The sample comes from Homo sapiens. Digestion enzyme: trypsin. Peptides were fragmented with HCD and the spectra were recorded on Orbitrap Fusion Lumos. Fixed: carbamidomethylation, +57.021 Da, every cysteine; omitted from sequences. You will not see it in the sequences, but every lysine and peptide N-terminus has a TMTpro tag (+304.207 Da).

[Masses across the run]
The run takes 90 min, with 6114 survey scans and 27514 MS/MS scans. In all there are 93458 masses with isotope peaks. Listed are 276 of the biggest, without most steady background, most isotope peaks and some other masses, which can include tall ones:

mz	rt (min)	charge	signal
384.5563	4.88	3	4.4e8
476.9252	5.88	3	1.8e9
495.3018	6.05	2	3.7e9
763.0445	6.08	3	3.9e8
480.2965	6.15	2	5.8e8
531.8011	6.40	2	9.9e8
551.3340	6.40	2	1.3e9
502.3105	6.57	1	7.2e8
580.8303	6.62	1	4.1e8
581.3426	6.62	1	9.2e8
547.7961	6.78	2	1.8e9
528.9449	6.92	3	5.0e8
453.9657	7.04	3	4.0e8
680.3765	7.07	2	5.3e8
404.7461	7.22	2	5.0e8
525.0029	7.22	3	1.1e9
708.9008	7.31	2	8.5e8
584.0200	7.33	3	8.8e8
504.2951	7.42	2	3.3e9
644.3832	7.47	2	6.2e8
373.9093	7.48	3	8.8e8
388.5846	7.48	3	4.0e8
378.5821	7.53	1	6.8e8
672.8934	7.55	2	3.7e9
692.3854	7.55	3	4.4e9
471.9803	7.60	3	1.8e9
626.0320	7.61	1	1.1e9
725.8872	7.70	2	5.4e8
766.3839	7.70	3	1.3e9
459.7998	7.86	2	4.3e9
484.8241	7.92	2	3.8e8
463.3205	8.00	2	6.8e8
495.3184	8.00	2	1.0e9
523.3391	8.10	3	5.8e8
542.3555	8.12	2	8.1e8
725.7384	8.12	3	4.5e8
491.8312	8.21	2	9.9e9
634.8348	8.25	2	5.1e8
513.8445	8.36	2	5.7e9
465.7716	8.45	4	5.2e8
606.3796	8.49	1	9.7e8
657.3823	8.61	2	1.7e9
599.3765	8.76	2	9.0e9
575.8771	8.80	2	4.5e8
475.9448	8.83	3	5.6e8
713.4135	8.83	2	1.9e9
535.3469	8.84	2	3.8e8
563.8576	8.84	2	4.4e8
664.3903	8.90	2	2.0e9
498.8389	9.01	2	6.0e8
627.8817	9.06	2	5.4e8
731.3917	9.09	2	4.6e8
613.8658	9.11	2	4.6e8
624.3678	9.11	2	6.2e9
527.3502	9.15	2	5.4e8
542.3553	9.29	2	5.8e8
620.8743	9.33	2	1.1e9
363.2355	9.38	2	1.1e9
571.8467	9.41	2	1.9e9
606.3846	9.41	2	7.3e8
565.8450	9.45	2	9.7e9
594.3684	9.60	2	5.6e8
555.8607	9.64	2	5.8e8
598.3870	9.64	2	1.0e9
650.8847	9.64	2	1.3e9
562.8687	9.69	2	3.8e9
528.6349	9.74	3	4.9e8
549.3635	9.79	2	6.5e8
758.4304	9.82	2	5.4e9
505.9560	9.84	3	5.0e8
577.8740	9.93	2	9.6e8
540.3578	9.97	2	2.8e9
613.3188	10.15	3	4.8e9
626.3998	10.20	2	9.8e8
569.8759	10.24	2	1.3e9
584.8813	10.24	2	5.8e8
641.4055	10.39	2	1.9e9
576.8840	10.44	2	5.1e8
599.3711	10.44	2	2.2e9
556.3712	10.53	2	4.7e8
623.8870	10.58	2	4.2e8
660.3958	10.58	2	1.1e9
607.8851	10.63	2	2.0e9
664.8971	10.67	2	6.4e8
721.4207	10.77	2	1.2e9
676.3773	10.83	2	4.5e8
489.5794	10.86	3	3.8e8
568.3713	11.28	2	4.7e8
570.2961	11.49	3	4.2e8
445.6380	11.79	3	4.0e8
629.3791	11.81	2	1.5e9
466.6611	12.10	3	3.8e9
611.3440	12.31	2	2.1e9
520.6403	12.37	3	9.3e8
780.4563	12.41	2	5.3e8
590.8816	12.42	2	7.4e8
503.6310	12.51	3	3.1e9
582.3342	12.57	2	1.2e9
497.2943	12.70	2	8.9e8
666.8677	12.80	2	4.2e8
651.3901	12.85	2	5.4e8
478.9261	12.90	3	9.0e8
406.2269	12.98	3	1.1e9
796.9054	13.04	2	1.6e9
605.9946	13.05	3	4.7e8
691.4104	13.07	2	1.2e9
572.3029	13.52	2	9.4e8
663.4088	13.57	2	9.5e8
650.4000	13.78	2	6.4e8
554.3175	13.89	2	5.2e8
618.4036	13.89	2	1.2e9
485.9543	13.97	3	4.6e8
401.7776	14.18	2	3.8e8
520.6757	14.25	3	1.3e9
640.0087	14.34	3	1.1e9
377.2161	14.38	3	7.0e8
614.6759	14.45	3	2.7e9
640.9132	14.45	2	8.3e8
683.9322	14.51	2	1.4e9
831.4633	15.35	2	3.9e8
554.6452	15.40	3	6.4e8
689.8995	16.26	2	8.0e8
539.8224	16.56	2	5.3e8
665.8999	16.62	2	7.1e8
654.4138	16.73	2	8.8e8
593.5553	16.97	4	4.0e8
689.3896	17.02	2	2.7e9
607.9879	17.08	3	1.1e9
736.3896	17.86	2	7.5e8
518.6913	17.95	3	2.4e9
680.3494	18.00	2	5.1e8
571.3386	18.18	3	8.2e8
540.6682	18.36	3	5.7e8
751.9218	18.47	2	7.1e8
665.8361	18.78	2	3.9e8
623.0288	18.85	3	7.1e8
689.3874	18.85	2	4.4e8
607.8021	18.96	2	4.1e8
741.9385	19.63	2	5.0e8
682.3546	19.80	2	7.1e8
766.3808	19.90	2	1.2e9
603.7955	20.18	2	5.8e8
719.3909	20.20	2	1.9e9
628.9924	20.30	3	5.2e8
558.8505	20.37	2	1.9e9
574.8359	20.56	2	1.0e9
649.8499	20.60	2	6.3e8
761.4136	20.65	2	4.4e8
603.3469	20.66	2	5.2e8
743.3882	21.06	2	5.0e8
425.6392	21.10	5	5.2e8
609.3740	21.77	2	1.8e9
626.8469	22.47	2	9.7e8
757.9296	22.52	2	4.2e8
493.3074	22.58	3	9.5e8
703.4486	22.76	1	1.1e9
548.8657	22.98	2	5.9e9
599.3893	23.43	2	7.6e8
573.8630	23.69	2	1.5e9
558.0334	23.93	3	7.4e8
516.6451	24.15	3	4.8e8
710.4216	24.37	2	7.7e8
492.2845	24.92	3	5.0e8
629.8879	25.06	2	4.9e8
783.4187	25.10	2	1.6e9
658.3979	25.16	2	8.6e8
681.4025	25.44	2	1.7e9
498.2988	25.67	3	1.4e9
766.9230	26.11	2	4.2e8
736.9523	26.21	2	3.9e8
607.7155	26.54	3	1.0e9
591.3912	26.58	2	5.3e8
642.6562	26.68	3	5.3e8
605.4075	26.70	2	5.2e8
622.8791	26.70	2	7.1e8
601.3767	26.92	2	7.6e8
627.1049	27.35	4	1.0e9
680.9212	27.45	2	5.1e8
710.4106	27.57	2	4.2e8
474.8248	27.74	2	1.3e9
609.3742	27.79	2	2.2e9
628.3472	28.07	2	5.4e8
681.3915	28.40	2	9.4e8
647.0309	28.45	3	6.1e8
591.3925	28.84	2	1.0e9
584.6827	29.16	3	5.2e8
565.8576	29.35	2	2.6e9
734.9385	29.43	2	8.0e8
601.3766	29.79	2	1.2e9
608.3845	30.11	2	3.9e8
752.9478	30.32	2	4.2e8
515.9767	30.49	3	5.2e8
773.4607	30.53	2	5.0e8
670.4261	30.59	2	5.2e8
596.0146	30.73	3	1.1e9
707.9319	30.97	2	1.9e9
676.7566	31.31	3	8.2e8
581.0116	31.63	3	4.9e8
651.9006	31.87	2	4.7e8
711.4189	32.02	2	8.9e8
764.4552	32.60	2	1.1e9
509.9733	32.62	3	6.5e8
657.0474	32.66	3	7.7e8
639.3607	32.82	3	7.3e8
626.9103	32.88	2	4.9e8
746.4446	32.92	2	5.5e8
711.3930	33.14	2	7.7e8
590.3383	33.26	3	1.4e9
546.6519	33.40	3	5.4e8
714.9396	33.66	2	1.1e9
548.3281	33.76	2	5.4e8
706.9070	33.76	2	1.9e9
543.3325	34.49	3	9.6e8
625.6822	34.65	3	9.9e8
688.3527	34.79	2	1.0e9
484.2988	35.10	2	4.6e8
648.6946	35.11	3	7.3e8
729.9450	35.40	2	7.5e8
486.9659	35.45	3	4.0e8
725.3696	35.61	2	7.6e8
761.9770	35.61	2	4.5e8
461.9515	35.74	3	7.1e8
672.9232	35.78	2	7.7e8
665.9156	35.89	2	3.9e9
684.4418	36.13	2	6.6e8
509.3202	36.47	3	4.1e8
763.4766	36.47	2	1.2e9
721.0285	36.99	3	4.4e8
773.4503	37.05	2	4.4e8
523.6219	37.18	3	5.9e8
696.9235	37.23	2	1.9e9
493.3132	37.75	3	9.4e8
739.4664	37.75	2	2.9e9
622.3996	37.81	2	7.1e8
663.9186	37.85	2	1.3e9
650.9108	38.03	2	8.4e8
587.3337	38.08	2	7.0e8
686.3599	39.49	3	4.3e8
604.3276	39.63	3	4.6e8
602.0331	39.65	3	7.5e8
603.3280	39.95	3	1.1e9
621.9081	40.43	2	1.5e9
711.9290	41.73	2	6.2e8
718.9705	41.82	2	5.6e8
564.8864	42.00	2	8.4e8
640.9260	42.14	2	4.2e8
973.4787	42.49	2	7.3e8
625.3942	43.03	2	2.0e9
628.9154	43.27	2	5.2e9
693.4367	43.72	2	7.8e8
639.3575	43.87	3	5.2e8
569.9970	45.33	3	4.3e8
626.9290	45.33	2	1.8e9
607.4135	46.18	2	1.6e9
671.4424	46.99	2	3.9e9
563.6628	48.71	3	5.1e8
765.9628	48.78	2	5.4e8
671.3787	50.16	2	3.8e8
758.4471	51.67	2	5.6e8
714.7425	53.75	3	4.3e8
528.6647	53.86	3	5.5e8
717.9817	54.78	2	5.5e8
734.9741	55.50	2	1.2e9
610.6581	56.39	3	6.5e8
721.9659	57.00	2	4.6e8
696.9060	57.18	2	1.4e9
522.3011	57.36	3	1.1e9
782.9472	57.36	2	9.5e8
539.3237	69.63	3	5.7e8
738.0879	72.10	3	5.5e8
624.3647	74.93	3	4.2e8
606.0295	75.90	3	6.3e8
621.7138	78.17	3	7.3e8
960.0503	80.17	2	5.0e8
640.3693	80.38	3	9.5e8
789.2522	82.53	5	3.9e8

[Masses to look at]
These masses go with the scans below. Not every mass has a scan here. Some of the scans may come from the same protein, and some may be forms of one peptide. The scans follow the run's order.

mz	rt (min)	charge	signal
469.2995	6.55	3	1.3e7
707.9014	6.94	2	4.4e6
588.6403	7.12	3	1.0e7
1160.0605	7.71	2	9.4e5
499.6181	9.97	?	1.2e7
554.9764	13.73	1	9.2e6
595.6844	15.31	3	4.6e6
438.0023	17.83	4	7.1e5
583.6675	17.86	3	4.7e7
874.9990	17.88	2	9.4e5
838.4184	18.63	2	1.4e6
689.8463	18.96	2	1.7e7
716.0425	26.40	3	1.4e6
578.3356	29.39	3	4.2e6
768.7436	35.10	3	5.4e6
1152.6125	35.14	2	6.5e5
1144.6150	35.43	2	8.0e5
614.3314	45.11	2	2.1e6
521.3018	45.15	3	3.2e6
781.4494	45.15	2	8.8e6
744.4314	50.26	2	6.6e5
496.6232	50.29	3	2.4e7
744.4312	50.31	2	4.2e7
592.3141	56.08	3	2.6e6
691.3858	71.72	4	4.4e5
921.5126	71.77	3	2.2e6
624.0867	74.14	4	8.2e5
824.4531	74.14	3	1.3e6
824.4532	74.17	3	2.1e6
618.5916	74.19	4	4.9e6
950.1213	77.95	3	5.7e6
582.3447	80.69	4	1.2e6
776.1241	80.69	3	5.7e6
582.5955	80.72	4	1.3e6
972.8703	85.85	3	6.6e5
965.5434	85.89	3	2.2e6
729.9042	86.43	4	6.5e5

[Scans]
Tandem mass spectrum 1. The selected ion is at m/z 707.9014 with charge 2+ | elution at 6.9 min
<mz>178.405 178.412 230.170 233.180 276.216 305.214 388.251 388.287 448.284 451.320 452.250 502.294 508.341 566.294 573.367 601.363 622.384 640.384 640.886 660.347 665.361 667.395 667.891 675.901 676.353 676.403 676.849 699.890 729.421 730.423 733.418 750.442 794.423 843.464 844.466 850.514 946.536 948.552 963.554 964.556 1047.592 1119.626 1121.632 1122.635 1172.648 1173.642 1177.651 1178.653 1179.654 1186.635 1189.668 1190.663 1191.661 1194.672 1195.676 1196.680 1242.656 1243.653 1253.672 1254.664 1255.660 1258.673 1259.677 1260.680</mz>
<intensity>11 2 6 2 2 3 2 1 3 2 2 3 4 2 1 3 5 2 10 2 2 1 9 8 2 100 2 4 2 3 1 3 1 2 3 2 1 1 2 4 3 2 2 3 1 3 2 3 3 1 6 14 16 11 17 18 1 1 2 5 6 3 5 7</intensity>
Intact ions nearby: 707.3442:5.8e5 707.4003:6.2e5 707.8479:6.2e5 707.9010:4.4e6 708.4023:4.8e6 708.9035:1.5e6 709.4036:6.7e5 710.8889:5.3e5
Top candidate: M(ox)NVQNGK (probable)
From: Amyloid-beta precursor protein (APP, P05067)
Matched peaks: 675.901 = parent-64^2 | 622.384 = y3 | 508.341 = y2 | 750.442 = y4 | 305.214 = intact tag | 601.363 = b3-64 | 502.294 = b2-64 | 729.421 = b4-64 | 451.320 = y1 | 452.250 = b1 | 665.361 = b3 | 566.294 = b2 | 843.464 = b5-64 | 963.554 = y6 | 733.418 = y4-17 | 946.536 = y6-17

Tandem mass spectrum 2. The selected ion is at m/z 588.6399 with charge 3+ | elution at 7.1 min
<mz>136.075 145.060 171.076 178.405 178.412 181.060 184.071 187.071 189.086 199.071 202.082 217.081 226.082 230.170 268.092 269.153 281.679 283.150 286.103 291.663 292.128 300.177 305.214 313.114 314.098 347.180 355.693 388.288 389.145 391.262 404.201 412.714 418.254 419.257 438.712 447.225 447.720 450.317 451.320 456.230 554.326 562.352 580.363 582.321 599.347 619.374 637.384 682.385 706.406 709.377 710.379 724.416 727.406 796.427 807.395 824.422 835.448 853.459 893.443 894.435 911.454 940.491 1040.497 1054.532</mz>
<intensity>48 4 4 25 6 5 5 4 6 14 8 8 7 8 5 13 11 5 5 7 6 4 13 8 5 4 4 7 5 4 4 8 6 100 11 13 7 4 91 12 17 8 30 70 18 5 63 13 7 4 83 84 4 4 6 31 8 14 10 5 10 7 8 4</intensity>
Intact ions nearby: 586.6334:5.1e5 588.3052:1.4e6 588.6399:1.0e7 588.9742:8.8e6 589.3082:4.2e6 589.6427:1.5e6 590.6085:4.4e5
Top candidate: NYQNSESGEK (secure)
From: Y-box-binding protein 1 (YBX1, P67809)
Matched peaks: 419.257 = b1 | 451.320 = y1 | 724.416 = y4 | 710.379 = b3 | 582.321 = b2 | 637.384 = y3 | 136.075 = imm. Y | 824.422 = b4 | 580.363 = y2 | 554.326 = a2 | 853.459 = y5 | 199.071 = internal-SE-18 | 682.385 = a3 | 305.214 = intact tag | 281.679 = y2-18^2 | 893.443 = b5-18 | 911.454 = b5 | 835.448 = y5-18 | 562.352 = y2-18 | 1040.497 = b6 | 217.081 = internal-SE | 202.082 = internal-NS | 940.491 = y6 | 706.406 = y4-18 | 189.086 = internal-SE-28 | 807.395 = b4-17 | 292.128 = internal-YQ | 894.435 = b5-17 | 184.071 = internal-NS-18 | 619.374 = y3-18 | 187.071 = internal-GE | 796.427 = a4 | 391.262 = a1 | 145.060 = internal-SG | 1054.532 = y7

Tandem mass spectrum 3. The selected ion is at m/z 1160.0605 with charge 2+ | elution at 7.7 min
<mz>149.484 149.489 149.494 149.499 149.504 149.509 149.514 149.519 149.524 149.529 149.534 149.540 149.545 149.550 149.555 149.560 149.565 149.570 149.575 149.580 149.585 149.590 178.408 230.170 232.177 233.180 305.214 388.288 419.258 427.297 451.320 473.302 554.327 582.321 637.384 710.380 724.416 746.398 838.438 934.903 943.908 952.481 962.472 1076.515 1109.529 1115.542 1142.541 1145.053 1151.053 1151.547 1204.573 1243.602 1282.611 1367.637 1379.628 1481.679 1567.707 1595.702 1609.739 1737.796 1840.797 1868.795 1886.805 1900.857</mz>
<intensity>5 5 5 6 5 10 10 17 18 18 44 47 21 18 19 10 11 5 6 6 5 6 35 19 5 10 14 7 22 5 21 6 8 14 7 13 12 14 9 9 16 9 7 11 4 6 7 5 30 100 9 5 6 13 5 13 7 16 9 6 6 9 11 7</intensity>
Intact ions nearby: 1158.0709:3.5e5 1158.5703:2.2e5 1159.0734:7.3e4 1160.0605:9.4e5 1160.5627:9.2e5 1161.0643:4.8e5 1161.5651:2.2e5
Relative to scan 2, this peptide measures about 555.21 Da heavier. Recurring here: that scan's b1, b2, b3, y1, y3 and y4. Shifted by that mass: scan 2's b6 to 1595.702 (b10 here), y7 to 1609.739 (y11 here).
Top candidate: NYQQNYQNSESGEK with a sodium ion in place of a proton (+21.982 Da) (unlocalised) (probable)
From: Y-box-binding protein 1 (YBX1, P67809)
Matched peaks: 1151.547 = parent-17^2 | 1151.053 = parent-18^2 | 419.258 = b1 | 451.320 = y1 | 1595.702 = b10 | 305.214 = intact tag | 582.321 = b2 | 710.380 = b3 | 1367.637 = y9 | 1481.679 = y10 | 724.416 = y4 | 1076.515 = y7 | 1204.573 = y8 | 952.481 = b5 | 1609.739 = y11 | 1868.795 = b13 | 838.438 = b4 | 554.327 = a2 | 1567.707 = a10 | 962.472 = y6 | 637.384 = y3 | 1900.857 = y13 | 1737.796 = y12 | 1840.797 = a13 | 1115.542 = b6 | 1243.602 = b7

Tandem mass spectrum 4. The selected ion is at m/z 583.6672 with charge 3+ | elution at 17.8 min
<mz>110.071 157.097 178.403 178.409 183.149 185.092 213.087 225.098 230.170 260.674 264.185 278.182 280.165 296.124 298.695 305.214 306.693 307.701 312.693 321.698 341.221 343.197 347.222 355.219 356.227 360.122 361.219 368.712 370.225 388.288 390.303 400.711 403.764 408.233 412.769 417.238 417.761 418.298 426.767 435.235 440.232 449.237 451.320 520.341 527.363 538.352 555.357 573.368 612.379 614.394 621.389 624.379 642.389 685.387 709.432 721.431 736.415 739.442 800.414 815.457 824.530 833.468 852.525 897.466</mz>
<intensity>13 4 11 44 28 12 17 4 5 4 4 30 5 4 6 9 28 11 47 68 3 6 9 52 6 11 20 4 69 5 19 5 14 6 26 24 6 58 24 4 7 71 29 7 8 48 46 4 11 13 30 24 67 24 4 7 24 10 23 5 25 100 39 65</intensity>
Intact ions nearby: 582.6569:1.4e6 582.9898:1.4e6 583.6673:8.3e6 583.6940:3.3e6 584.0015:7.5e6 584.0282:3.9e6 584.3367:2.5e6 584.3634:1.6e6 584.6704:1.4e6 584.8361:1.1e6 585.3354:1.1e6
Top candidate: IHSPIPDM(ox)SK (secure)
From: Zinc finger CCHC domain-containing protein 8 (ZCCHC8, Q6NZY4)
Matched peaks: 833.468 = y5-64 | 449.237 = y5^2 | 370.225 = b4^2 | 321.698 = b3^2 | 642.389 = b3 | 897.466 = y5 | 418.298 = b1 | 538.352 = y2 | 312.693 = b3-18^2 | 555.357 = b2 | 852.525 = b5 | 278.182 = b2^2 | 621.389 = y3-64 | 451.320 = y1 | 824.530 = a5 | 624.379 = b3-18 | 685.387 = y3 | 736.415 = y4-64 | 417.238 = y5-64^2 | 426.767 = b5^2 | 800.414 = y4 | 361.219 = b4-18^2 | 390.303 = a1 | 213.087 = internal-PD | 110.071 = imm. H | 614.394 = a3 | 185.092 = internal-SP | 360.122 = internal-PDM(ox) | 739.442 = b4 | 305.214 = intact tag | 527.363 = a2 | 721.431 = b4-18 | 440.232 = y5-18^2 | 520.341 = y2-18 | 417.761 = b5-18^2 | 343.197 = y3^2 | 400.711 = y4^2 | 225.098 = internal-HS | 435.235 = internal-HSPI | 368.712 = y4-64^2 | 157.097 = internal-SP-28 | 260.674 = y2-18^2

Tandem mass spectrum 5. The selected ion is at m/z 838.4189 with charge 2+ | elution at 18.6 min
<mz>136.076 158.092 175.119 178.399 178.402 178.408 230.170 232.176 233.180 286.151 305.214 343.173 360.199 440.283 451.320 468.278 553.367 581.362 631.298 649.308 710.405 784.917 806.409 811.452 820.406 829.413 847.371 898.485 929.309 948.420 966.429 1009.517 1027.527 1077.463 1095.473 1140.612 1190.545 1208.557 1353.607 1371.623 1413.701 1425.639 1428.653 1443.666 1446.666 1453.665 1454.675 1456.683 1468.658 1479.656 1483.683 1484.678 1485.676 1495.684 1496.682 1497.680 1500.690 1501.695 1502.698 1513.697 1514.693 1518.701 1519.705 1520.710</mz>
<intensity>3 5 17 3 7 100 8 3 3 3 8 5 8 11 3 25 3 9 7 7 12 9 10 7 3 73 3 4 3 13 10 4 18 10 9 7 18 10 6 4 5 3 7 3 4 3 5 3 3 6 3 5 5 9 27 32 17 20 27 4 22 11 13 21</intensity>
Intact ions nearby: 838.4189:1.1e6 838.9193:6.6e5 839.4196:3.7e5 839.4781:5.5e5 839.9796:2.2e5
Top candidate: YIETDPANRDR, carrying a sodium ion in place of a proton (+21.982 Da) at an undetermined site (probable)
From: Gelsolin (GSN, Q3SX14, Bos taurus), a common contaminant
Matched peaks: 829.413 = parent-18^2 | 468.278 = b1 | 1190.545 = y10-18 | 175.119 = y1 | 948.420 = y8-18 | 710.405 = b3 | 440.283 = a1 | 1077.463 = y9-18 | 966.429 = y8 | 1208.557 = y10 | 1095.473 = y9 | 581.362 = b2 | 305.214 = intact tag | 811.452 = b4 | 1485.676 = b10-17+i | 1484.678 = b10-17 | 158.092 = y1-17 | 847.371 = y7-18 | 136.076 = imm. Y | 553.367 = a2

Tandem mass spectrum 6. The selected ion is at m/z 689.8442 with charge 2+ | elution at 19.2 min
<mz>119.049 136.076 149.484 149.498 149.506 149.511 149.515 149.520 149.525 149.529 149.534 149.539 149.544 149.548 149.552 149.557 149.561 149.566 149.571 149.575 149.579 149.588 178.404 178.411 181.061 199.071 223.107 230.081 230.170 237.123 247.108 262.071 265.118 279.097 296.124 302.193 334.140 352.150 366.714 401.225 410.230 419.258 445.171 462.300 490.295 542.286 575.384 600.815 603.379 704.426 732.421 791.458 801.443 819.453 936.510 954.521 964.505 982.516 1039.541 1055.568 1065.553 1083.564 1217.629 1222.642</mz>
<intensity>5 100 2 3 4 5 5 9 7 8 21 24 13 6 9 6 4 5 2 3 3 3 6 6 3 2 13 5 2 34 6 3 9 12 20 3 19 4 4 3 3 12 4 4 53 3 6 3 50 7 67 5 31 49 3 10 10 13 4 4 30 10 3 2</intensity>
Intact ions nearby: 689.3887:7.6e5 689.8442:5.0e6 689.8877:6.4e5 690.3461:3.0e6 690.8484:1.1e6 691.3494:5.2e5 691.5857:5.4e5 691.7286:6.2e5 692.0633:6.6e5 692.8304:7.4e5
Top candidate: NALESYTYN (secure)
From: Heat shock-related 70 kDa protein 2 (HSPA2, P54652)
Matched peaks: 136.076 = imm. Y | 732.421 = b4 | 490.295 = b2 | 603.379 = b3 | 819.453 = b5 | 237.123 = internal-YT-28 | 801.443 = b5-18 | 1065.553 = b7-18 | 296.124 = y2 | 334.140 = internal-SYT-18 | 982.516 = b6 | 419.258 = b1 | 279.097 = y2-17 | 964.505 = b6-18 | 954.521 = a6 | 1083.564 = b7 | 265.118 = internal-YT | 704.426 = a4 | 247.108 = internal-YT-18 | 575.384 = a3 | 791.458 = a5 | 462.300 = a2 | 352.150 = internal-SYT | 1055.568 = a7

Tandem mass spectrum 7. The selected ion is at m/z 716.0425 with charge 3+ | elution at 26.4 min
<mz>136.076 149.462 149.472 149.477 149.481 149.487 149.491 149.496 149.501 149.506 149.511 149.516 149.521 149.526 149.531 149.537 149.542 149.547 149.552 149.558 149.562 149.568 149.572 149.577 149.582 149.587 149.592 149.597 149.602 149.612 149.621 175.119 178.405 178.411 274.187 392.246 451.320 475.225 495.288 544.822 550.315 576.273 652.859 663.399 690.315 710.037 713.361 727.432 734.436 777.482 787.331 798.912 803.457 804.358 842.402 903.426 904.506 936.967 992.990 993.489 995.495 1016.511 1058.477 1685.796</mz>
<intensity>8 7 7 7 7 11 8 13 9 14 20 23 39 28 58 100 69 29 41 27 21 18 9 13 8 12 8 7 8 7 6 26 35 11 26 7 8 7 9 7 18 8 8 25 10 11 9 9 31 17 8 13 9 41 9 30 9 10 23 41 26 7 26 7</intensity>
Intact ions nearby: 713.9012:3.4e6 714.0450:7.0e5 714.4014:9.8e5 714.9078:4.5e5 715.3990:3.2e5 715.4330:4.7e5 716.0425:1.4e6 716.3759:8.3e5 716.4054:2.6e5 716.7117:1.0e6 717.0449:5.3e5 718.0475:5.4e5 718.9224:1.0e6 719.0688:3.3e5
Top candidate: RPSVASSVSEEYFEVR (probable)
From: Protein FAM83G (FAM83G, A6ND36)
Matched peaks: 274.187 = y2 | 1058.477 = y8 | 175.119 = y1 | 798.912 = b12^2 | 710.037 = parent-18^3 | 936.967 = b14^2 | 495.288 = b7^2 | 842.402 = y6 | 713.361 = y5 | 652.859 = b10^2 | 136.076 = imm. Y | 544.822 = b8^2 | 1685.796 = y15

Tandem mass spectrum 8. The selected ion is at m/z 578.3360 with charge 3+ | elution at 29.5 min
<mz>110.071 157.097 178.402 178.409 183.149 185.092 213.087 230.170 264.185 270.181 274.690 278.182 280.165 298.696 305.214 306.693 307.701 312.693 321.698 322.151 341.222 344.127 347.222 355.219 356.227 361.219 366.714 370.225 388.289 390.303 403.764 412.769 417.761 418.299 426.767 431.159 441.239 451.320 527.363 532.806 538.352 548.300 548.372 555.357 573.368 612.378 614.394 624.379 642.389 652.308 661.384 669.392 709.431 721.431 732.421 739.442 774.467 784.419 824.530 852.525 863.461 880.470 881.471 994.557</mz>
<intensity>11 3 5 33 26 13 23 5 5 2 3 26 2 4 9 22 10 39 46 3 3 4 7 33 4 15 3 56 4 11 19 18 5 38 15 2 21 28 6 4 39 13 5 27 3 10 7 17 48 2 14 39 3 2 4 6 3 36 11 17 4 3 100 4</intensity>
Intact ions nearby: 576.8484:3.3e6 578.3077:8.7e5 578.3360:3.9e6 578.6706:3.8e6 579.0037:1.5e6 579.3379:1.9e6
Relative to scan 4, this peptide measures about 15.99 Da lighter. Recurring here: scan 4's b3, b3^2, b4, b4^2, b5, b5^2, y1 and y2. Moved by the same mass, divided by the ion's charge: that scan's y3 to 669.392, y4 to 784.419, y5 to 881.471, y5^2 to 441.239.
Top candidate: IHSPIPDMSK (secure)
From: Zinc finger CCHC domain-containing protein 8 (ZCCHC8, Q6NZY4)
Matched peaks: 881.471 = y5 | 370.225 = b4^2 | 642.389 = b3 | 321.698 = b3^2 | 312.693 = b3-18^2 | 669.392 = y3 | 538.352 = y2 | 418.299 = b1 | 784.419 = y4 | 451.320 = y1 | 555.357 = b2 | 278.182 = b2^2 | 213.087 = internal-PD | 441.239 = y5^2 | 624.379 = b3-18 | 852.525 = b5 | 361.219 = b4-18^2 | 426.767 = b5^2 | 185.092 = internal-SP | 110.071 = imm. H | 390.303 = a1 | 824.530 = a5 | 305.214 = intact tag | 614.394 = a3 | 739.442 = b4 | 527.363 = a2 | 417.761 = b5-18^2 | 532.806 = b7^2 | 863.461 = y5-18 | 994.557 = y6 | 344.127 = internal-PDM | 157.097 = internal-SP-28 | 322.151 = internal-HSP | 721.431 = b4-18 | 431.159 = internal-PDMS

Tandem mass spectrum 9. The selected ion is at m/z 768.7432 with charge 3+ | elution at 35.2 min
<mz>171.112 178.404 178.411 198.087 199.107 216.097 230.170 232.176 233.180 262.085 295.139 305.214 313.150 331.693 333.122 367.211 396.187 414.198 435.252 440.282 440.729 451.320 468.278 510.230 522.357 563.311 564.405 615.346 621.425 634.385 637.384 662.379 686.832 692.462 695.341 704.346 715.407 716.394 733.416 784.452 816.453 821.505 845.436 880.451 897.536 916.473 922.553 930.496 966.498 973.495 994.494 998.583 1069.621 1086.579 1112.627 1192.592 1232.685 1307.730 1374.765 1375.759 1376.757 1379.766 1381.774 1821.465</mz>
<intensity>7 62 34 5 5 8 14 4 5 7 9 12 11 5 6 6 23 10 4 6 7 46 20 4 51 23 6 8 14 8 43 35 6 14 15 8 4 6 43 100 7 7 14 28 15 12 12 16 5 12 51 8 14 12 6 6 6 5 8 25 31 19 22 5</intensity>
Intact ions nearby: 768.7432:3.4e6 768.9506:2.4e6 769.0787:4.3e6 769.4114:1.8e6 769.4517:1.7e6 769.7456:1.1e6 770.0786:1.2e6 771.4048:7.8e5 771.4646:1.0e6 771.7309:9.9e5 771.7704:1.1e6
Top candidate: NQVAM(diox)NPTNTIFDAK (probable)
From: Heat shock-related 70 kDa protein 2 (HSPA2, P54652)
Matched peaks: 784.452 = y4 | 522.357 = y2 | 994.494 = b6 | 451.320 = y1 | 637.384 = y3 | 880.451 = b5 | 897.536 = y5 | 305.214 = intact tag | 313.150 = internal-NPT | 414.198 = internal-PTNT | 295.139 = internal-NPT-18 | 998.583 = y6 | 1112.627 = y7 | 1192.592 = b8 | 966.498 = a6

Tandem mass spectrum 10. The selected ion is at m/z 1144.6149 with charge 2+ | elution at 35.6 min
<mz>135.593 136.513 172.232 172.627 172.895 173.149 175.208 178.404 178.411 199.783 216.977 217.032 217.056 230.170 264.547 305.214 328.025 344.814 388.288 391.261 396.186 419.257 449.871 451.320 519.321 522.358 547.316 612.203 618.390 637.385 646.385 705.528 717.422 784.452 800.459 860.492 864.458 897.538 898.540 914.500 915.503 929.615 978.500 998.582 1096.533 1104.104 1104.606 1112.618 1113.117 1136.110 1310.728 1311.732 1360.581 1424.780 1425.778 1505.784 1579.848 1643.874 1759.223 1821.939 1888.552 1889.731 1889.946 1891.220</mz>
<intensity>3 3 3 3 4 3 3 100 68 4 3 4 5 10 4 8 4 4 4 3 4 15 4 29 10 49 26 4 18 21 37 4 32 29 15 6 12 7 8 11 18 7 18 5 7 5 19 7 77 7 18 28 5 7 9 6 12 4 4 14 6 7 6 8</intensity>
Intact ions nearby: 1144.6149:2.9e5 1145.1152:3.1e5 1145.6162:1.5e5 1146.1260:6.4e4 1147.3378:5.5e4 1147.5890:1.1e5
Against scan 9, this peptide measures about 15.99 Da lighter. The peaks in common include scan 9's y1, y2, y3, y4, y5, y6 and y7. Shifted by that mass: scan 9's b5 to 864.458, b6 to 978.500.
Top candidate: NQVAM(ox)NPTNTIFDAK (secure)
From: Heat shock-related 70 kDa protein 2 (HSPA2, P54652)
Matched peaks: 522.358 = y2 | 646.385 = b3 | 717.422 = b4 | 784.452 = y4 | 451.320 = y1 | 1311.732 = y9+i | 547.316 = b2 | 637.385 = y3 | 618.390 = a3 | 1310.728 = y9 | 978.500 = b6 | 419.257 = b1 | 800.459 = b5-64 | 864.458 = b5 | 914.500 = b6-64 | 519.321 = a2 | 1425.778 = y10+i | 305.214 = intact tag | 1424.780 = y10 | 1112.618 = y7 | 897.538 = y5 | 1136.110 = parent-17^2 | 998.582 = y6 | 391.261 = a1

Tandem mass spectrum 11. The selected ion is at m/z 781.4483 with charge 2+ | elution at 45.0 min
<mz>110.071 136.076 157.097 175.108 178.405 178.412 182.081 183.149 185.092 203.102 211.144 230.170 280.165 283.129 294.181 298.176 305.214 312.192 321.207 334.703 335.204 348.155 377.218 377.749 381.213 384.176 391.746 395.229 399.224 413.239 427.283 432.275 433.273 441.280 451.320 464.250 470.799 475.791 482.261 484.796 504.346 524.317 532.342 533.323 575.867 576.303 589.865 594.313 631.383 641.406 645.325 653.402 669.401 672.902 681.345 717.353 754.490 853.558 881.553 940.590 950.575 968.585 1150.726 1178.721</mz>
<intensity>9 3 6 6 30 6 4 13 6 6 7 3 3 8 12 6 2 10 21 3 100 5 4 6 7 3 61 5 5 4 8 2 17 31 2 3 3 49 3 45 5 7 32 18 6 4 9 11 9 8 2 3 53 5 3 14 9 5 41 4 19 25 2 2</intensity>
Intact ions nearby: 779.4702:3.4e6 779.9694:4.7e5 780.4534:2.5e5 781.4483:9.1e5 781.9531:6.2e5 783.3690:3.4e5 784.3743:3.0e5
Top candidate: QVHLVSPLTTY (secure)
From: Lipid scramblase CLPTM1L (CLPTM1L, Q96KA5)
Matched peaks: 669.401 = b3 | 475.791 = b6-18^2 | 484.796 = b6^2 | 881.553 = b5 | 532.342 = b2 | 441.280 = b5^2 | 968.585 = b6 | 950.575 = b6-18 | 533.323 = b7^2 | 433.273 = b1 | 183.149 = internal-PL-28 | 294.181 = internal-PLT-18 | 594.313 = y5 | 312.192 = internal-PLT | 631.383 = b9-18^2 | 110.071 = imm. H | 589.865 = b8^2 | 641.406 = a3 | 283.129 = y2 | 211.144 = internal-PL | 524.317 = b7-18^2 | 203.102 = internal-TT | 157.097 = internal-SP-28 | 298.176 = internal-SPL | 175.108 = internal-TT-28 | 185.092 = internal-SP | 853.558 = a5 | 399.224 = internal-SPLT | 504.346 = a2 | 940.590 = a6 | 576.303 = y5-18 | 182.081 = y1 | 413.239 = internal-PLTT | 384.176 = y3 | 681.345 = y6 | 280.165 = internal-SPL-18 | 136.076 = imm. Y | 1178.721 = b8 | 432.275 = b5-18^2 | 305.214 = intact tag | 1150.726 = a8

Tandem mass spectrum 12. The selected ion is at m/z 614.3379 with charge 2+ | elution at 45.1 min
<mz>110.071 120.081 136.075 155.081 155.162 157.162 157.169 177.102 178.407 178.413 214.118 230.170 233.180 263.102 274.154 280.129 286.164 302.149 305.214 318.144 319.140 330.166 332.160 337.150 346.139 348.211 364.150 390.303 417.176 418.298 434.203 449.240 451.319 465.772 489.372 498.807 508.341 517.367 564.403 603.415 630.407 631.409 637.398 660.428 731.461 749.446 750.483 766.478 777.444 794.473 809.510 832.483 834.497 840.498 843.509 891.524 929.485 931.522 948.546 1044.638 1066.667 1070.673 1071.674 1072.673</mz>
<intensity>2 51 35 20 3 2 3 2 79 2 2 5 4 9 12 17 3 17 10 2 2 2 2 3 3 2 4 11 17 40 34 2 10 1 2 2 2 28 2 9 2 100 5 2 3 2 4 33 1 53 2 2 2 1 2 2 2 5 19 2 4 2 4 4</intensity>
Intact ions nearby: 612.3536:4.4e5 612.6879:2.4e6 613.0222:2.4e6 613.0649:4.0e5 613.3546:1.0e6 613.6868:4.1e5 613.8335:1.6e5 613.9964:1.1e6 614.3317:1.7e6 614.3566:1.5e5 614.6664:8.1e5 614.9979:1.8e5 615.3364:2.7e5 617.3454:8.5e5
Top candidate: LVNYPGFN (secure)
From: Zinc finger CCHC domain-containing protein 8 (ZCCHC8, Q6NZY4)
Matched peaks: 631.409 = b3 | 794.473 = b4 | 120.081 = imm. F | 418.298 = b1 | 136.075 = imm. Y | 434.203 = y4 | 766.478 = a4 | 517.367 = b2 | 155.081 = internal-PG | 948.546 = b6 | 302.149 = internal-PGF | 417.176 = y4-17 | 280.129 = y2 | 390.303 = a1 | 305.214 = intact tag | 603.415 = a3 | 263.102 = y2-17 | 931.522 = b6-17 | 337.150 = y3 | 489.372 = a2 | 318.144 = internal-YPG | 891.524 = b5 | 214.118 = internal-VN | 319.140 = y3-18 | 777.444 = b4-17

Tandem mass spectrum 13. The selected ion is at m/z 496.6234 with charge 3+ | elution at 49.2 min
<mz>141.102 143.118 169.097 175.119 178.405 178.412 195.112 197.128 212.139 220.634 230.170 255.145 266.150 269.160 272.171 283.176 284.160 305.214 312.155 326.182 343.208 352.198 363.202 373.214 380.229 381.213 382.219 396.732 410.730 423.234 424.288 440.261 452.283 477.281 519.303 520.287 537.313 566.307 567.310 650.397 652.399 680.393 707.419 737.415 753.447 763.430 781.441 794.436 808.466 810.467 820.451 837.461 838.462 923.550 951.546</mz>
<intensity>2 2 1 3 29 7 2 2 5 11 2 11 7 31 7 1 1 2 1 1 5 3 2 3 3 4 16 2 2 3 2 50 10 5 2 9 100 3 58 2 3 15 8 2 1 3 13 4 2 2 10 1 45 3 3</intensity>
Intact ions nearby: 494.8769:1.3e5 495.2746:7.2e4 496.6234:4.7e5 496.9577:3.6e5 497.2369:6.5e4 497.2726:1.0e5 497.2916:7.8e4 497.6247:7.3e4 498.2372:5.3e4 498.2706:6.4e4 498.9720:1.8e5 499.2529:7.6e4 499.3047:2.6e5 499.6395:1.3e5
Top candidate: FDLTGIPPAPR (secure)
From: Heat shock-related 70 kDa protein 2 (HSPA2, P54652) (or a close relative)
Matched peaks: 537.313 = y5 | 567.310 = b2 | 440.261 = y4 | 838.462 = b5 | 269.160 = y5^2 | 680.393 = b3 | 781.441 = b4 | 255.145 = y2-17 | 220.634 = y4^2 | 452.283 = b1 | 820.451 = b5-18 | 520.287 = y5-17 | 707.419 = y7 | 272.171 = y2 | 266.150 = internal-PPA | 343.208 = y3 | 923.550 = a6 | 763.430 = b4-18 | 175.119 = y1 | 423.234 = y4-17 | 652.399 = a3 | 951.546 = b6 | 808.466 = y8 | 810.467 = a5 | 650.397 = y6 | 305.214 = intact tag | 424.288 = a1 | 363.202 = internal-PPAP | 141.102 = internal-PA-28 | 195.112 = internal-PP | 753.447 = a4 | 326.182 = y3-17 | 169.097 = internal-PA

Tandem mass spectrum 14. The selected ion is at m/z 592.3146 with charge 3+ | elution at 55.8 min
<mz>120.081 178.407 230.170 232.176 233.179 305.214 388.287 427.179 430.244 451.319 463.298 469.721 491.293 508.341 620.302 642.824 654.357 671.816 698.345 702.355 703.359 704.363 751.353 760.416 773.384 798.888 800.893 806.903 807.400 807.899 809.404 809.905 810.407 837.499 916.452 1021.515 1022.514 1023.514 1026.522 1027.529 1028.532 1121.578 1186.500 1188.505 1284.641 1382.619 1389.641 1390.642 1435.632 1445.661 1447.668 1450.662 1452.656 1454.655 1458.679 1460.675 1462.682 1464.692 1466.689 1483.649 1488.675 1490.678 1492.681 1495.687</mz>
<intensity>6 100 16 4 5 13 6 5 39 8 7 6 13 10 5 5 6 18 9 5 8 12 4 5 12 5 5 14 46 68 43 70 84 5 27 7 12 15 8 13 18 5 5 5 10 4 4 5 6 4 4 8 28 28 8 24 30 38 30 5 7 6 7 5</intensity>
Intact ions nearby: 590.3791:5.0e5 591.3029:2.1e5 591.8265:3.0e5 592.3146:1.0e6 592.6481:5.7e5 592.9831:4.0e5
Top candidate: WYFDVTEGK + a sodium ion in place of a proton (+21.982 Da) (site open) (uncertain)
From: Amyloid-beta precursor protein (APP, P05067), if the peptide is right
Matched peaks: 430.244 = y5^2 | 916.452 = b4 | 305.214 = intact tag | 491.293 = b1 | 508.341 = y2 | 1284.641 = y8 | 451.319 = y1 | 463.298 = a1 | 120.081 = imm. F | 654.357 = b2 | 760.416 = y4 | 642.824 = y8^2 | 1121.578 = y7

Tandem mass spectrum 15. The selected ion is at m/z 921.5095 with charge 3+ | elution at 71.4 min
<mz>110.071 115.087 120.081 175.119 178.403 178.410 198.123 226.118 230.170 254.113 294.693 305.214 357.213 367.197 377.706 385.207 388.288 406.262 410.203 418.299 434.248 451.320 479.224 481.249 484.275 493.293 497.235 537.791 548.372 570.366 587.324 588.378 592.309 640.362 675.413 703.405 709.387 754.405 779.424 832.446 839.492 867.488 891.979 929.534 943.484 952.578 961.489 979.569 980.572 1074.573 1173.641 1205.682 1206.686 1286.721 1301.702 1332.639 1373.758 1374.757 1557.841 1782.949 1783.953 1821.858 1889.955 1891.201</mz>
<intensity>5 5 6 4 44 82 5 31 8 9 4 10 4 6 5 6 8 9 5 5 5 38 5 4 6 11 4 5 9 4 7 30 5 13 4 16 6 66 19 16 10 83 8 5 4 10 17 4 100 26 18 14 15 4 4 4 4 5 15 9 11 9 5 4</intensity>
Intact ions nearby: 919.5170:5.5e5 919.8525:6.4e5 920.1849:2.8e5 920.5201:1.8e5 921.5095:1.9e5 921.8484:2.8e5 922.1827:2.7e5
Top candidate: TSFNLLPQPSSIVLEEDHK (secure)
From: Zinc finger CCHC domain-containing protein 8 (ZCCHC8, Q6NZY4)
Matched peaks: 980.572 = b6 | 867.488 = b5 | 754.405 = b4 | 451.320 = y1 | 226.118 = internal-PQ | 588.378 = y2 | 1074.573 = y6 | 779.424 = y11^2 | 1173.641 = y7 | 961.489 = y5 | 832.446 = y4 | 703.405 = y3 | 1557.841 = y11 | 1206.686 = b8+i | 1205.682 = b8 | 640.362 = b3 | 493.293 = b2 | 1783.953 = y13+i | 305.214 = intact tag | 952.578 = a6 | 839.492 = a5 | 406.262 = b1 | 1782.949 = y13 | 891.979 = y13^2 | 587.324 = y7^2 | 120.081 = imm. F | 385.207 = internal-PSSI | 484.275 = internal-PSSIV | 410.203 = internal-PQPS | 537.791 = y6^2 | 1374.757 = y9+i | 198.123 = internal-PQ-28 | 110.071 = imm. H | 1286.721 = y8 | 1373.758 = y9 | 294.693 = y2^2 | 497.235 = internal-PQPSS | 943.484 = y5-18 | 481.249 = y5^2 | 570.366 = y2-18

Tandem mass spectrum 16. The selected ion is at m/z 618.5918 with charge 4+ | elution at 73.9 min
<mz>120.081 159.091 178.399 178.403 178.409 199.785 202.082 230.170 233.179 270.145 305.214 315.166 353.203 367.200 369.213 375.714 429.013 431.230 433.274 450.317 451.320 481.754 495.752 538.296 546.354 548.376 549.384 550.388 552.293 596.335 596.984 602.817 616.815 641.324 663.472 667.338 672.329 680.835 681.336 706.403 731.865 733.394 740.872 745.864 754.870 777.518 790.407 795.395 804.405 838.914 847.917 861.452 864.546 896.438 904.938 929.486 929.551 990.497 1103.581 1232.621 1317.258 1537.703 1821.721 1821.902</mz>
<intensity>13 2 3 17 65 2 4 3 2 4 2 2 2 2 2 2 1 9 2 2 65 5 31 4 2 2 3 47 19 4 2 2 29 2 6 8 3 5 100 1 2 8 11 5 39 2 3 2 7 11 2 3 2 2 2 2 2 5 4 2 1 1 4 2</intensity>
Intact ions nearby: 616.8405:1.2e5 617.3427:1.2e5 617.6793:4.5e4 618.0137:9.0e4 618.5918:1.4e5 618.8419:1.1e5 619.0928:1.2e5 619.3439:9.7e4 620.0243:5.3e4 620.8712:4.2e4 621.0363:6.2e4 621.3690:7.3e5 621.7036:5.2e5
Top candidate: QYHQEIEEFVSNLVK (secure)
From: Zinc finger CCHC domain-containing protein 8 (ZCCHC8, Q6NZY4)
Matched peaks: 681.336 = b8^2 | 451.320 = y1 | 550.388 = y2 | 754.870 = b9^2 | 495.752 = b5^2 | 616.815 = b7^2 | 552.293 = b6^2 | 120.081 = imm. F | 838.914 = b11-18^2 | 431.230 = b4^2 | 733.394 = b3 | 804.405 = b10^2 | 663.472 = y3 | 990.497 = b5 | 745.864 = b9-18^2 | 596.335 = b2 | 1103.581 = b6 | 202.082 = internal-SN | 672.329 = b8-18^2 | 861.452 = b4 | 305.214 = intact tag | 795.395 = b10-18^2 | 847.917 = b11^2 | 367.200 = b3^2 | 904.938 = b12^2 | 777.518 = y4 | 1232.621 = b7 | 433.274 = b1 | 315.166 = internal-SNL | 864.546 = y5

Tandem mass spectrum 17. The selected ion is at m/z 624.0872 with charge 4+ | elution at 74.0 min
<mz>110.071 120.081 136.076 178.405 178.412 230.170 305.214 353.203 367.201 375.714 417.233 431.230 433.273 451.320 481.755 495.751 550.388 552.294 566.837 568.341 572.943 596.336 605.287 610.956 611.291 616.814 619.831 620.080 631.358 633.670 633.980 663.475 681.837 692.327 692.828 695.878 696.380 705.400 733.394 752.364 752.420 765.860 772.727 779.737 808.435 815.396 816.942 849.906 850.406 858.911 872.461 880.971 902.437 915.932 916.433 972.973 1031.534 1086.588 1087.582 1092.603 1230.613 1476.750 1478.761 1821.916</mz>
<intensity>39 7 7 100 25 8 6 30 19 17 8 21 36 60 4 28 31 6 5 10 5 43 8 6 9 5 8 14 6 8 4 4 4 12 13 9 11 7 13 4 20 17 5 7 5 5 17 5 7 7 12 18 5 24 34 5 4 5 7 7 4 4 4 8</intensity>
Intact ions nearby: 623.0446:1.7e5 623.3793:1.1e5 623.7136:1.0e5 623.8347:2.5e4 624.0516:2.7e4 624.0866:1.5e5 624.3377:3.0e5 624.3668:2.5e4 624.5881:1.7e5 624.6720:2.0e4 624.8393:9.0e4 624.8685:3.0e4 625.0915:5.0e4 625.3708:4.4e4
Against scan 16, the neutral mass is about 21.98 Da heavier. Shared peaks include scan 16's b3^2, b4^2, b5^2, b6^2, b7^2, y1, y2 and y3. Shifted by that mass, divided by the ion's charge: that scan's b8^2 to 692.327, b9^2 to 765.860, b10^2 to 815.396, b11^2 to 858.911, b12^2 to 915.932.
Top candidate: QYHQEIEEFVSNLVK + a sodium ion in place of a proton (+21.982 Da) (site open) (probable)
From: Zinc finger CCHC domain-containing protein 8 (ZCCHC8, Q6NZY4)
Matched peaks: 451.320 = y1 | 596.336 = b2 | 110.071 = imm. H | 433.273 = b1 | 916.433 = b12^2+i | 550.388 = y2 | 495.751 = b5^2 | 915.932 = b12^2 | 431.230 = b4^2 | 752.420 = y10^2 | 367.201 = b3^2 | 880.971 = y12^2 | 816.942 = y11^2 | 765.860 = b9^2 | 620.080 = parent-17^4+i | 692.828 = b8^2+i | 733.394 = b3 | 692.327 = b8^2 | 872.461 = y12-17^2 | 696.380 = y9^2+i | 568.341 = a2 | 695.878 = y9^2 | 619.831 = parent-17^4 | 136.076 = imm. Y | 705.400 = a3 | 850.406 = b11-17^2 | 858.911 = b11^2 | 120.081 = imm. F | 552.294 = b6^2 | 631.358 = y8^2 | 305.214 = intact tag | 815.396 = b10^2 | 616.814 = b7^2 | 808.435 = y11-17^2 | 849.906 = b11-18^2 | 663.475 = y3

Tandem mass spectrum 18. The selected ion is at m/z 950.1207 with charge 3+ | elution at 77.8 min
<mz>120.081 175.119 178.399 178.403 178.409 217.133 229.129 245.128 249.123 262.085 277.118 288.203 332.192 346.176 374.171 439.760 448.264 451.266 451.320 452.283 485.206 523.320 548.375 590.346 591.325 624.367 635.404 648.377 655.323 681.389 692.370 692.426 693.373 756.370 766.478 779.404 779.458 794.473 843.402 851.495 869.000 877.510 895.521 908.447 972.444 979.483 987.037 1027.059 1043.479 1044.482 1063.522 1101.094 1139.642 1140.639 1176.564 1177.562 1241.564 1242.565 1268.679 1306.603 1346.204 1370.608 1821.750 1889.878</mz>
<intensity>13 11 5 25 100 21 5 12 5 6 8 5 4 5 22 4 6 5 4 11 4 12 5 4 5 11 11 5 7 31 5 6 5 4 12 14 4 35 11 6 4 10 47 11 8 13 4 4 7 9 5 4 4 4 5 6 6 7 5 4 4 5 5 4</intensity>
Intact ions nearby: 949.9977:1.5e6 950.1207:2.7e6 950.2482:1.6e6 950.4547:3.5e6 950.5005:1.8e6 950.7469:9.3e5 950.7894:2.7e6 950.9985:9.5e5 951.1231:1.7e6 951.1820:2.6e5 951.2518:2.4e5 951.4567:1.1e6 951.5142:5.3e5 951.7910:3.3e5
Top candidate: FATGITPFEFENM(ox)AESTGM(ox)YLR (secure)
From: Zinc finger CCHC domain-containing protein 8 (ZCCHC8, Q6NZY4)
Matched peaks: 895.521 = b6 | 794.473 = b5 | 681.389 = b4 | 374.171 = internal-PFE | 779.404 = y7-64 | 120.081 = imm. F | 979.483 = y9-64 | 523.320 = b2 | 766.478 = a5 | 624.367 = b3 | 908.447 = y8-64 | 843.402 = y7 | 175.119 = y1 | 452.283 = b1 | 877.510 = b6-18 | 1044.482 = y9+i | 972.444 = y8 | 1043.479 = y9 | 655.323 = y5 | 1268.679 = b9 | 591.325 = y5-64 | 451.266 = y3 | 692.370 = y6-64 | 288.203 = y2 | 346.176 = internal-TPF | 1140.639 = b8+i | 1139.642 = b8 | 756.370 = y6

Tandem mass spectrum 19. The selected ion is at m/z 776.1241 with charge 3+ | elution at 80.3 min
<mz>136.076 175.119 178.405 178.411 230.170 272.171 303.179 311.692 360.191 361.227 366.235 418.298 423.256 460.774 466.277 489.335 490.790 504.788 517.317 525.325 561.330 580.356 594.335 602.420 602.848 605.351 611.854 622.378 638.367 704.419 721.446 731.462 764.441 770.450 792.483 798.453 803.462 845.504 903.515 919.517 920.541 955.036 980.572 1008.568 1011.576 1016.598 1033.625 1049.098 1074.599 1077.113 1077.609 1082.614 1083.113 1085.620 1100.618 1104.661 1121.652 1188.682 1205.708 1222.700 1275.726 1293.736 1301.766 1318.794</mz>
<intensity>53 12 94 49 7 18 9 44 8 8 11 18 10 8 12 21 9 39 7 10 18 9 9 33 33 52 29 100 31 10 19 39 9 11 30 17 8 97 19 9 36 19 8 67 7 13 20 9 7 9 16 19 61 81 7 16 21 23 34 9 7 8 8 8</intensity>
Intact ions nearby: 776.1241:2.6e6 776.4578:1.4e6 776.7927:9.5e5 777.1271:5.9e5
Top candidate: LALENYITALQAVPPRPR (secure)
From: Amyloid-beta precursor protein (APP, P05067)
Matched peaks: 622.378 = y5 | 845.504 = b5 | 1008.568 = b6 | 136.076 = imm. Y | 605.351 = y5-17 | 311.692 = y5^2 | 731.462 = b4 | 920.541 = y8 | 1205.708 = y11 | 602.420 = b3 | 792.483 = y7 | 1188.682 = y11-17 | 489.335 = b2 | 1121.652 = b7 | 1033.625 = y9 | 903.515 = y8-17 | 955.036 = y17^2 | 721.446 = y6 | 272.171 = y2 | 418.298 = b1 | 798.453 = y14^2 | 1104.661 = y10 | 1016.598 = y9-17 | 175.119 = y1 | 770.450 = parent-17^3 | 525.325 = y4 | 704.419 = y6-17 | 919.517 = y16^2 | 1222.700 = b8 | 303.179 = y5-17^2 | 980.572 = a6 | 460.774 = y8^2 | 1293.736 = b9 | 361.227 = y6^2 | 1318.794 = y12 | 1301.766 = y12-17 | 1275.726 = b9-18 | 517.317 = y9^2

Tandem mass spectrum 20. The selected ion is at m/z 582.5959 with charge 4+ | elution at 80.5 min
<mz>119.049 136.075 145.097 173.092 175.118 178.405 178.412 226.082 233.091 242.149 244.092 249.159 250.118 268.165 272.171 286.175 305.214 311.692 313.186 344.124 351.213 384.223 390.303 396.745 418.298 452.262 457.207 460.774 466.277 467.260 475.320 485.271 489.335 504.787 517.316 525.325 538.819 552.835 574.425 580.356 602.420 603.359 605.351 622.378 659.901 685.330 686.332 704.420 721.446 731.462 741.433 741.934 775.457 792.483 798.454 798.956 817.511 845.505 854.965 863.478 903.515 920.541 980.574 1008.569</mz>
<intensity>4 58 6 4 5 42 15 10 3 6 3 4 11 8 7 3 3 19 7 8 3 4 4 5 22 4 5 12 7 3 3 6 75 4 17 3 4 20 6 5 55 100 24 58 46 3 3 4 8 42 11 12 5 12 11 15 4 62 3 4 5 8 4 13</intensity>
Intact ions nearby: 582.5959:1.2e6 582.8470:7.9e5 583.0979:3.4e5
Top candidate: LALENYITALQAVPPRPR with an M+1 precursor (secure)
From: Amyloid-beta precursor protein (APP, P05067)
Matched peaks: 603.359 = y11^2 | 489.335 = b2 | 845.505 = b5 | 136.075 = imm. Y | 622.378 = y5 | 602.420 = b3 | 659.901 = y12^2 | 731.462 = b4 | 605.351 = y5-17 | 418.298 = b1 | 552.835 = y10^2 | 311.692 = y5^2 | 517.316 = y9^2 | 798.956 = y14^2+i | 1008.569 = b6 | 460.774 = y8^2 | 792.483 = y7 | 741.934 = y13^2+i | 798.454 = y14^2 | 741.433 = y13^2 | 226.082 = internal-EN-18 | 920.541 = y8 | 268.165 = internal-AVP | 721.446 = y6 | 313.186 = internal-ALQ | 272.171 = y2 | 145.097 = internal-TA-28 | 242.149 = internal-LQ | 574.425 = a3 | 775.457 = y7-17 | 396.745 = y7^2 | 903.515 = y8-17 | 175.118 = y1 | 452.262 = y8-17^2 | 980.574 = a6 | 384.223 = internal-ALQA | 390.303 = a1 | 704.420 = y6-17 | 817.511 = a5 | 173.092 = internal-TA | 244.092 = internal-EN | 525.325 = y4 | 305.214 = intact tag | 351.213 = internal-PPR | 286.175 = internal-ITA

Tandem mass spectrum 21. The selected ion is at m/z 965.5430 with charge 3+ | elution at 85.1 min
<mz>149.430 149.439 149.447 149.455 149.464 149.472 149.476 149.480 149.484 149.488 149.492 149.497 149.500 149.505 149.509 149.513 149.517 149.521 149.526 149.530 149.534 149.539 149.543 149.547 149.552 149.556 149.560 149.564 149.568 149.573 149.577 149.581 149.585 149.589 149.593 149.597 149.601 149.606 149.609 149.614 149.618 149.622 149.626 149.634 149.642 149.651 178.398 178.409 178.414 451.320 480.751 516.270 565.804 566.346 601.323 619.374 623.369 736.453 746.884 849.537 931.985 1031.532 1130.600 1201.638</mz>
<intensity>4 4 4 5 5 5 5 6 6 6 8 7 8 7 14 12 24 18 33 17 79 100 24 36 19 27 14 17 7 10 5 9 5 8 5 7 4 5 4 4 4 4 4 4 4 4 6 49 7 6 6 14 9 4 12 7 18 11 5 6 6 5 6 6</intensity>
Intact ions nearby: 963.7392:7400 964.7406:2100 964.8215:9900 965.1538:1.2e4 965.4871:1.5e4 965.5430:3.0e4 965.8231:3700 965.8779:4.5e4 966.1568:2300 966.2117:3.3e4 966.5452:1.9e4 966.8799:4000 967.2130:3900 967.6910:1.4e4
Top candidate: SINPDEAVAYGAAVQAAILIGDK (probable)
From: Heat shock-related 70 kDa protein 2 (HSPA2, P54652)
Matched peaks: 623.369 = y3 | 736.453 = y4 | 619.374 = b3 | 849.537 = y5 | 451.320 = y1 | 1130.600 = b8 | 1201.638 = b9 | 1031.532 = b7 | 566.346 = y2

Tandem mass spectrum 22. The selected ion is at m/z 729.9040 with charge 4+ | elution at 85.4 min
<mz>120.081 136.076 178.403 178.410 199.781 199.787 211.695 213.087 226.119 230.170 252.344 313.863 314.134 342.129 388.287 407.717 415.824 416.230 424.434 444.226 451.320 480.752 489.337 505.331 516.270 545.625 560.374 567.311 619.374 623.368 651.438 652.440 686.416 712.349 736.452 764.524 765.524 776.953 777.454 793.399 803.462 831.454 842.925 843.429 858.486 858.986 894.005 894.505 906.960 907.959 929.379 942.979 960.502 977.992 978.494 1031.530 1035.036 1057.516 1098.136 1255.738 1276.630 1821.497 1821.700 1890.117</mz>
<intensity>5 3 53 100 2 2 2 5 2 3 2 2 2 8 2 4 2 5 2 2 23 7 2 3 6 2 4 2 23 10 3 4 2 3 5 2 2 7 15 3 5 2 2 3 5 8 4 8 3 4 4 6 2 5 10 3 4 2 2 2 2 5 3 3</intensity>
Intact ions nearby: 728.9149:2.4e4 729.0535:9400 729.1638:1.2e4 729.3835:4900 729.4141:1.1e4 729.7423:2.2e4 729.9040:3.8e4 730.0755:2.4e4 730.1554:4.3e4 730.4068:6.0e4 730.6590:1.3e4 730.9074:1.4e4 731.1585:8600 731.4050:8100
Top candidate: none found

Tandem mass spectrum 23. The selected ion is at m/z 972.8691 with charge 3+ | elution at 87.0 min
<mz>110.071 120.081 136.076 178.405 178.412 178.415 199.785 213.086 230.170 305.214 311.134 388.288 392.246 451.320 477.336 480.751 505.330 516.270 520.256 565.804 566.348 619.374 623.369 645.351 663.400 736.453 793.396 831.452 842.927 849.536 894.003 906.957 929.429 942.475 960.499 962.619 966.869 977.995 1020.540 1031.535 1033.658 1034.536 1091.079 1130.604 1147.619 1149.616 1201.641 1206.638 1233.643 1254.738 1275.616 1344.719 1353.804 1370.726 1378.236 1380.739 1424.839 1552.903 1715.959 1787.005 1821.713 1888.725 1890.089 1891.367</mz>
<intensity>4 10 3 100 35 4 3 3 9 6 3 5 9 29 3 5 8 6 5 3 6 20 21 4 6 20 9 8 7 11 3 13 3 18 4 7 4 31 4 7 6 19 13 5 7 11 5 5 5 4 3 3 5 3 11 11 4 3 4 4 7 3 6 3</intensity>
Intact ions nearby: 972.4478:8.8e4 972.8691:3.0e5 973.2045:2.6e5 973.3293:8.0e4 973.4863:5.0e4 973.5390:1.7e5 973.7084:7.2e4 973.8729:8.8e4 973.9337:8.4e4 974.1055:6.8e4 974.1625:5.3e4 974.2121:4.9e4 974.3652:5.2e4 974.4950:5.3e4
Top candidate: no confident match

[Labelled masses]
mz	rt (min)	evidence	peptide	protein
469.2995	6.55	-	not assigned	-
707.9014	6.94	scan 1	M(ox)NVQNGK	APP
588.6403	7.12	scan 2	NYQNSESGEK	YBX1
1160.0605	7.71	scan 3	NYQQNYQNSESGEK with a sodium ion in place of a proton (+21.982 Da); the site is not settled	YBX1
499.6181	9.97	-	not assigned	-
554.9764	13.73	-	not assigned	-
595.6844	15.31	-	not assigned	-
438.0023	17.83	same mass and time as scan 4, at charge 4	IHSPIPDM(ox)SK	ZCCHC8
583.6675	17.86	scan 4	IHSPIPDM(ox)SK	ZCCHC8
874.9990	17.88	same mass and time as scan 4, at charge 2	IHSPIPDM(ox)SK	ZCCHC8
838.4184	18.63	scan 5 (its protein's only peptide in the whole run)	YIETDPANRDR with a sodium ion in place of a proton (+21.982 Da); the site is not settled	GSN of Bos taurus, a contaminant (rests on one peptide)
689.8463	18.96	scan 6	NALESYTYN	HSPA2
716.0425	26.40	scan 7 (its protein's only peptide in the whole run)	RPSVASSVSEEYFEVR	FAM83G (rests on one peptide)
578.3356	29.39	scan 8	IHSPIPDMSK	ZCCHC8
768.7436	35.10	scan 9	NQVAM(diox)NPTNTIFDAK	HSPA2
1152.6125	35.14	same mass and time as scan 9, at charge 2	NQVAM(diox)NPTNTIFDAK	HSPA2
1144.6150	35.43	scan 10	NQVAM(ox)NPTNTIFDAK	HSPA2
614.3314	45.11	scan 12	LVNYPGFN	ZCCHC8
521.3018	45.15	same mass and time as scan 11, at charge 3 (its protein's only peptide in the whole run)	QVHLVSPLTTY	CLPTM1L (rests on one peptide)
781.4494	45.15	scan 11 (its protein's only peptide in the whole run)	QVHLVSPLTTY	CLPTM1L (rests on one peptide)
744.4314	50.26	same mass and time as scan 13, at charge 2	FDLTGIPPAPR	HSPA2 (or a close relative)
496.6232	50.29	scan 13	FDLTGIPPAPR	HSPA2 (or a close relative)
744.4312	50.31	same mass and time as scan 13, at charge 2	FDLTGIPPAPR	HSPA2 (or a close relative)
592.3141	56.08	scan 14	WYFDVTEGK plus a sodium ion in place of a proton (+21.982 Da), site not determined (only a guess)	APP, if the peptide is right
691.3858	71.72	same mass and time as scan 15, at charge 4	TSFNLLPQPSSIVLEEDHK	ZCCHC8
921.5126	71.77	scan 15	TSFNLLPQPSSIVLEEDHK	ZCCHC8
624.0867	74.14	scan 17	QYHQEIEEFVSNLVK + a sodium ion in place of a proton (+21.982 Da) (site open)	ZCCHC8
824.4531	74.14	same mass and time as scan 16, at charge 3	QYHQEIEEFVSNLVK	ZCCHC8
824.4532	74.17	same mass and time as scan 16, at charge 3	QYHQEIEEFVSNLVK	ZCCHC8
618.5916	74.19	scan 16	QYHQEIEEFVSNLVK	ZCCHC8
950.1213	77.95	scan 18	FATGITPFEFENM(ox)AESTGM(ox)YLR	ZCCHC8
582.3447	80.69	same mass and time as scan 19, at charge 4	LALENYITALQAVPPRPR	APP
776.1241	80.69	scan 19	LALENYITALQAVPPRPR	APP
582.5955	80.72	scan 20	LALENYITALQAVPPRPR with an M+1 precursor	APP
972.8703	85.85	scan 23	not assigned	-
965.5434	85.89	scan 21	SINPDEAVAYGAAVQAAILIGDK	HSPA2
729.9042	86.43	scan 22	not assigned	-

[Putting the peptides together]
- Scans 1, 19 and 20: 2 peptides of Amyloid-beta precursor protein (APP, P05067). These scans cover residues 45-51 and 471-488 of its 770 residues. Scan 14 may belong here too.
- Scans 2 and 3: 2 peptides of Y-box-binding protein 1 (YBX1, P67809). These scans cover residues 157-170 of its 324 residues.
- Scans 4, 8, 12, 15, 16, 17 and 18: 5 peptides of Zinc finger CCHC domain-containing protein 8 (ZCCHC8, Q6NZY4). These scans cover residues 107-121, 134-152, 364-371 and 656-687 of its 707 residues.
- Scans 6, 9, 10, 13 and 21: 4 peptides of Heat shock-related 70 kDa protein 2 (HSPA2, P54652). These scans cover residues 58-72, 365-387, 462-472 and 543-551 of its 639 residues. 1 of the peptides could also come from a close relative.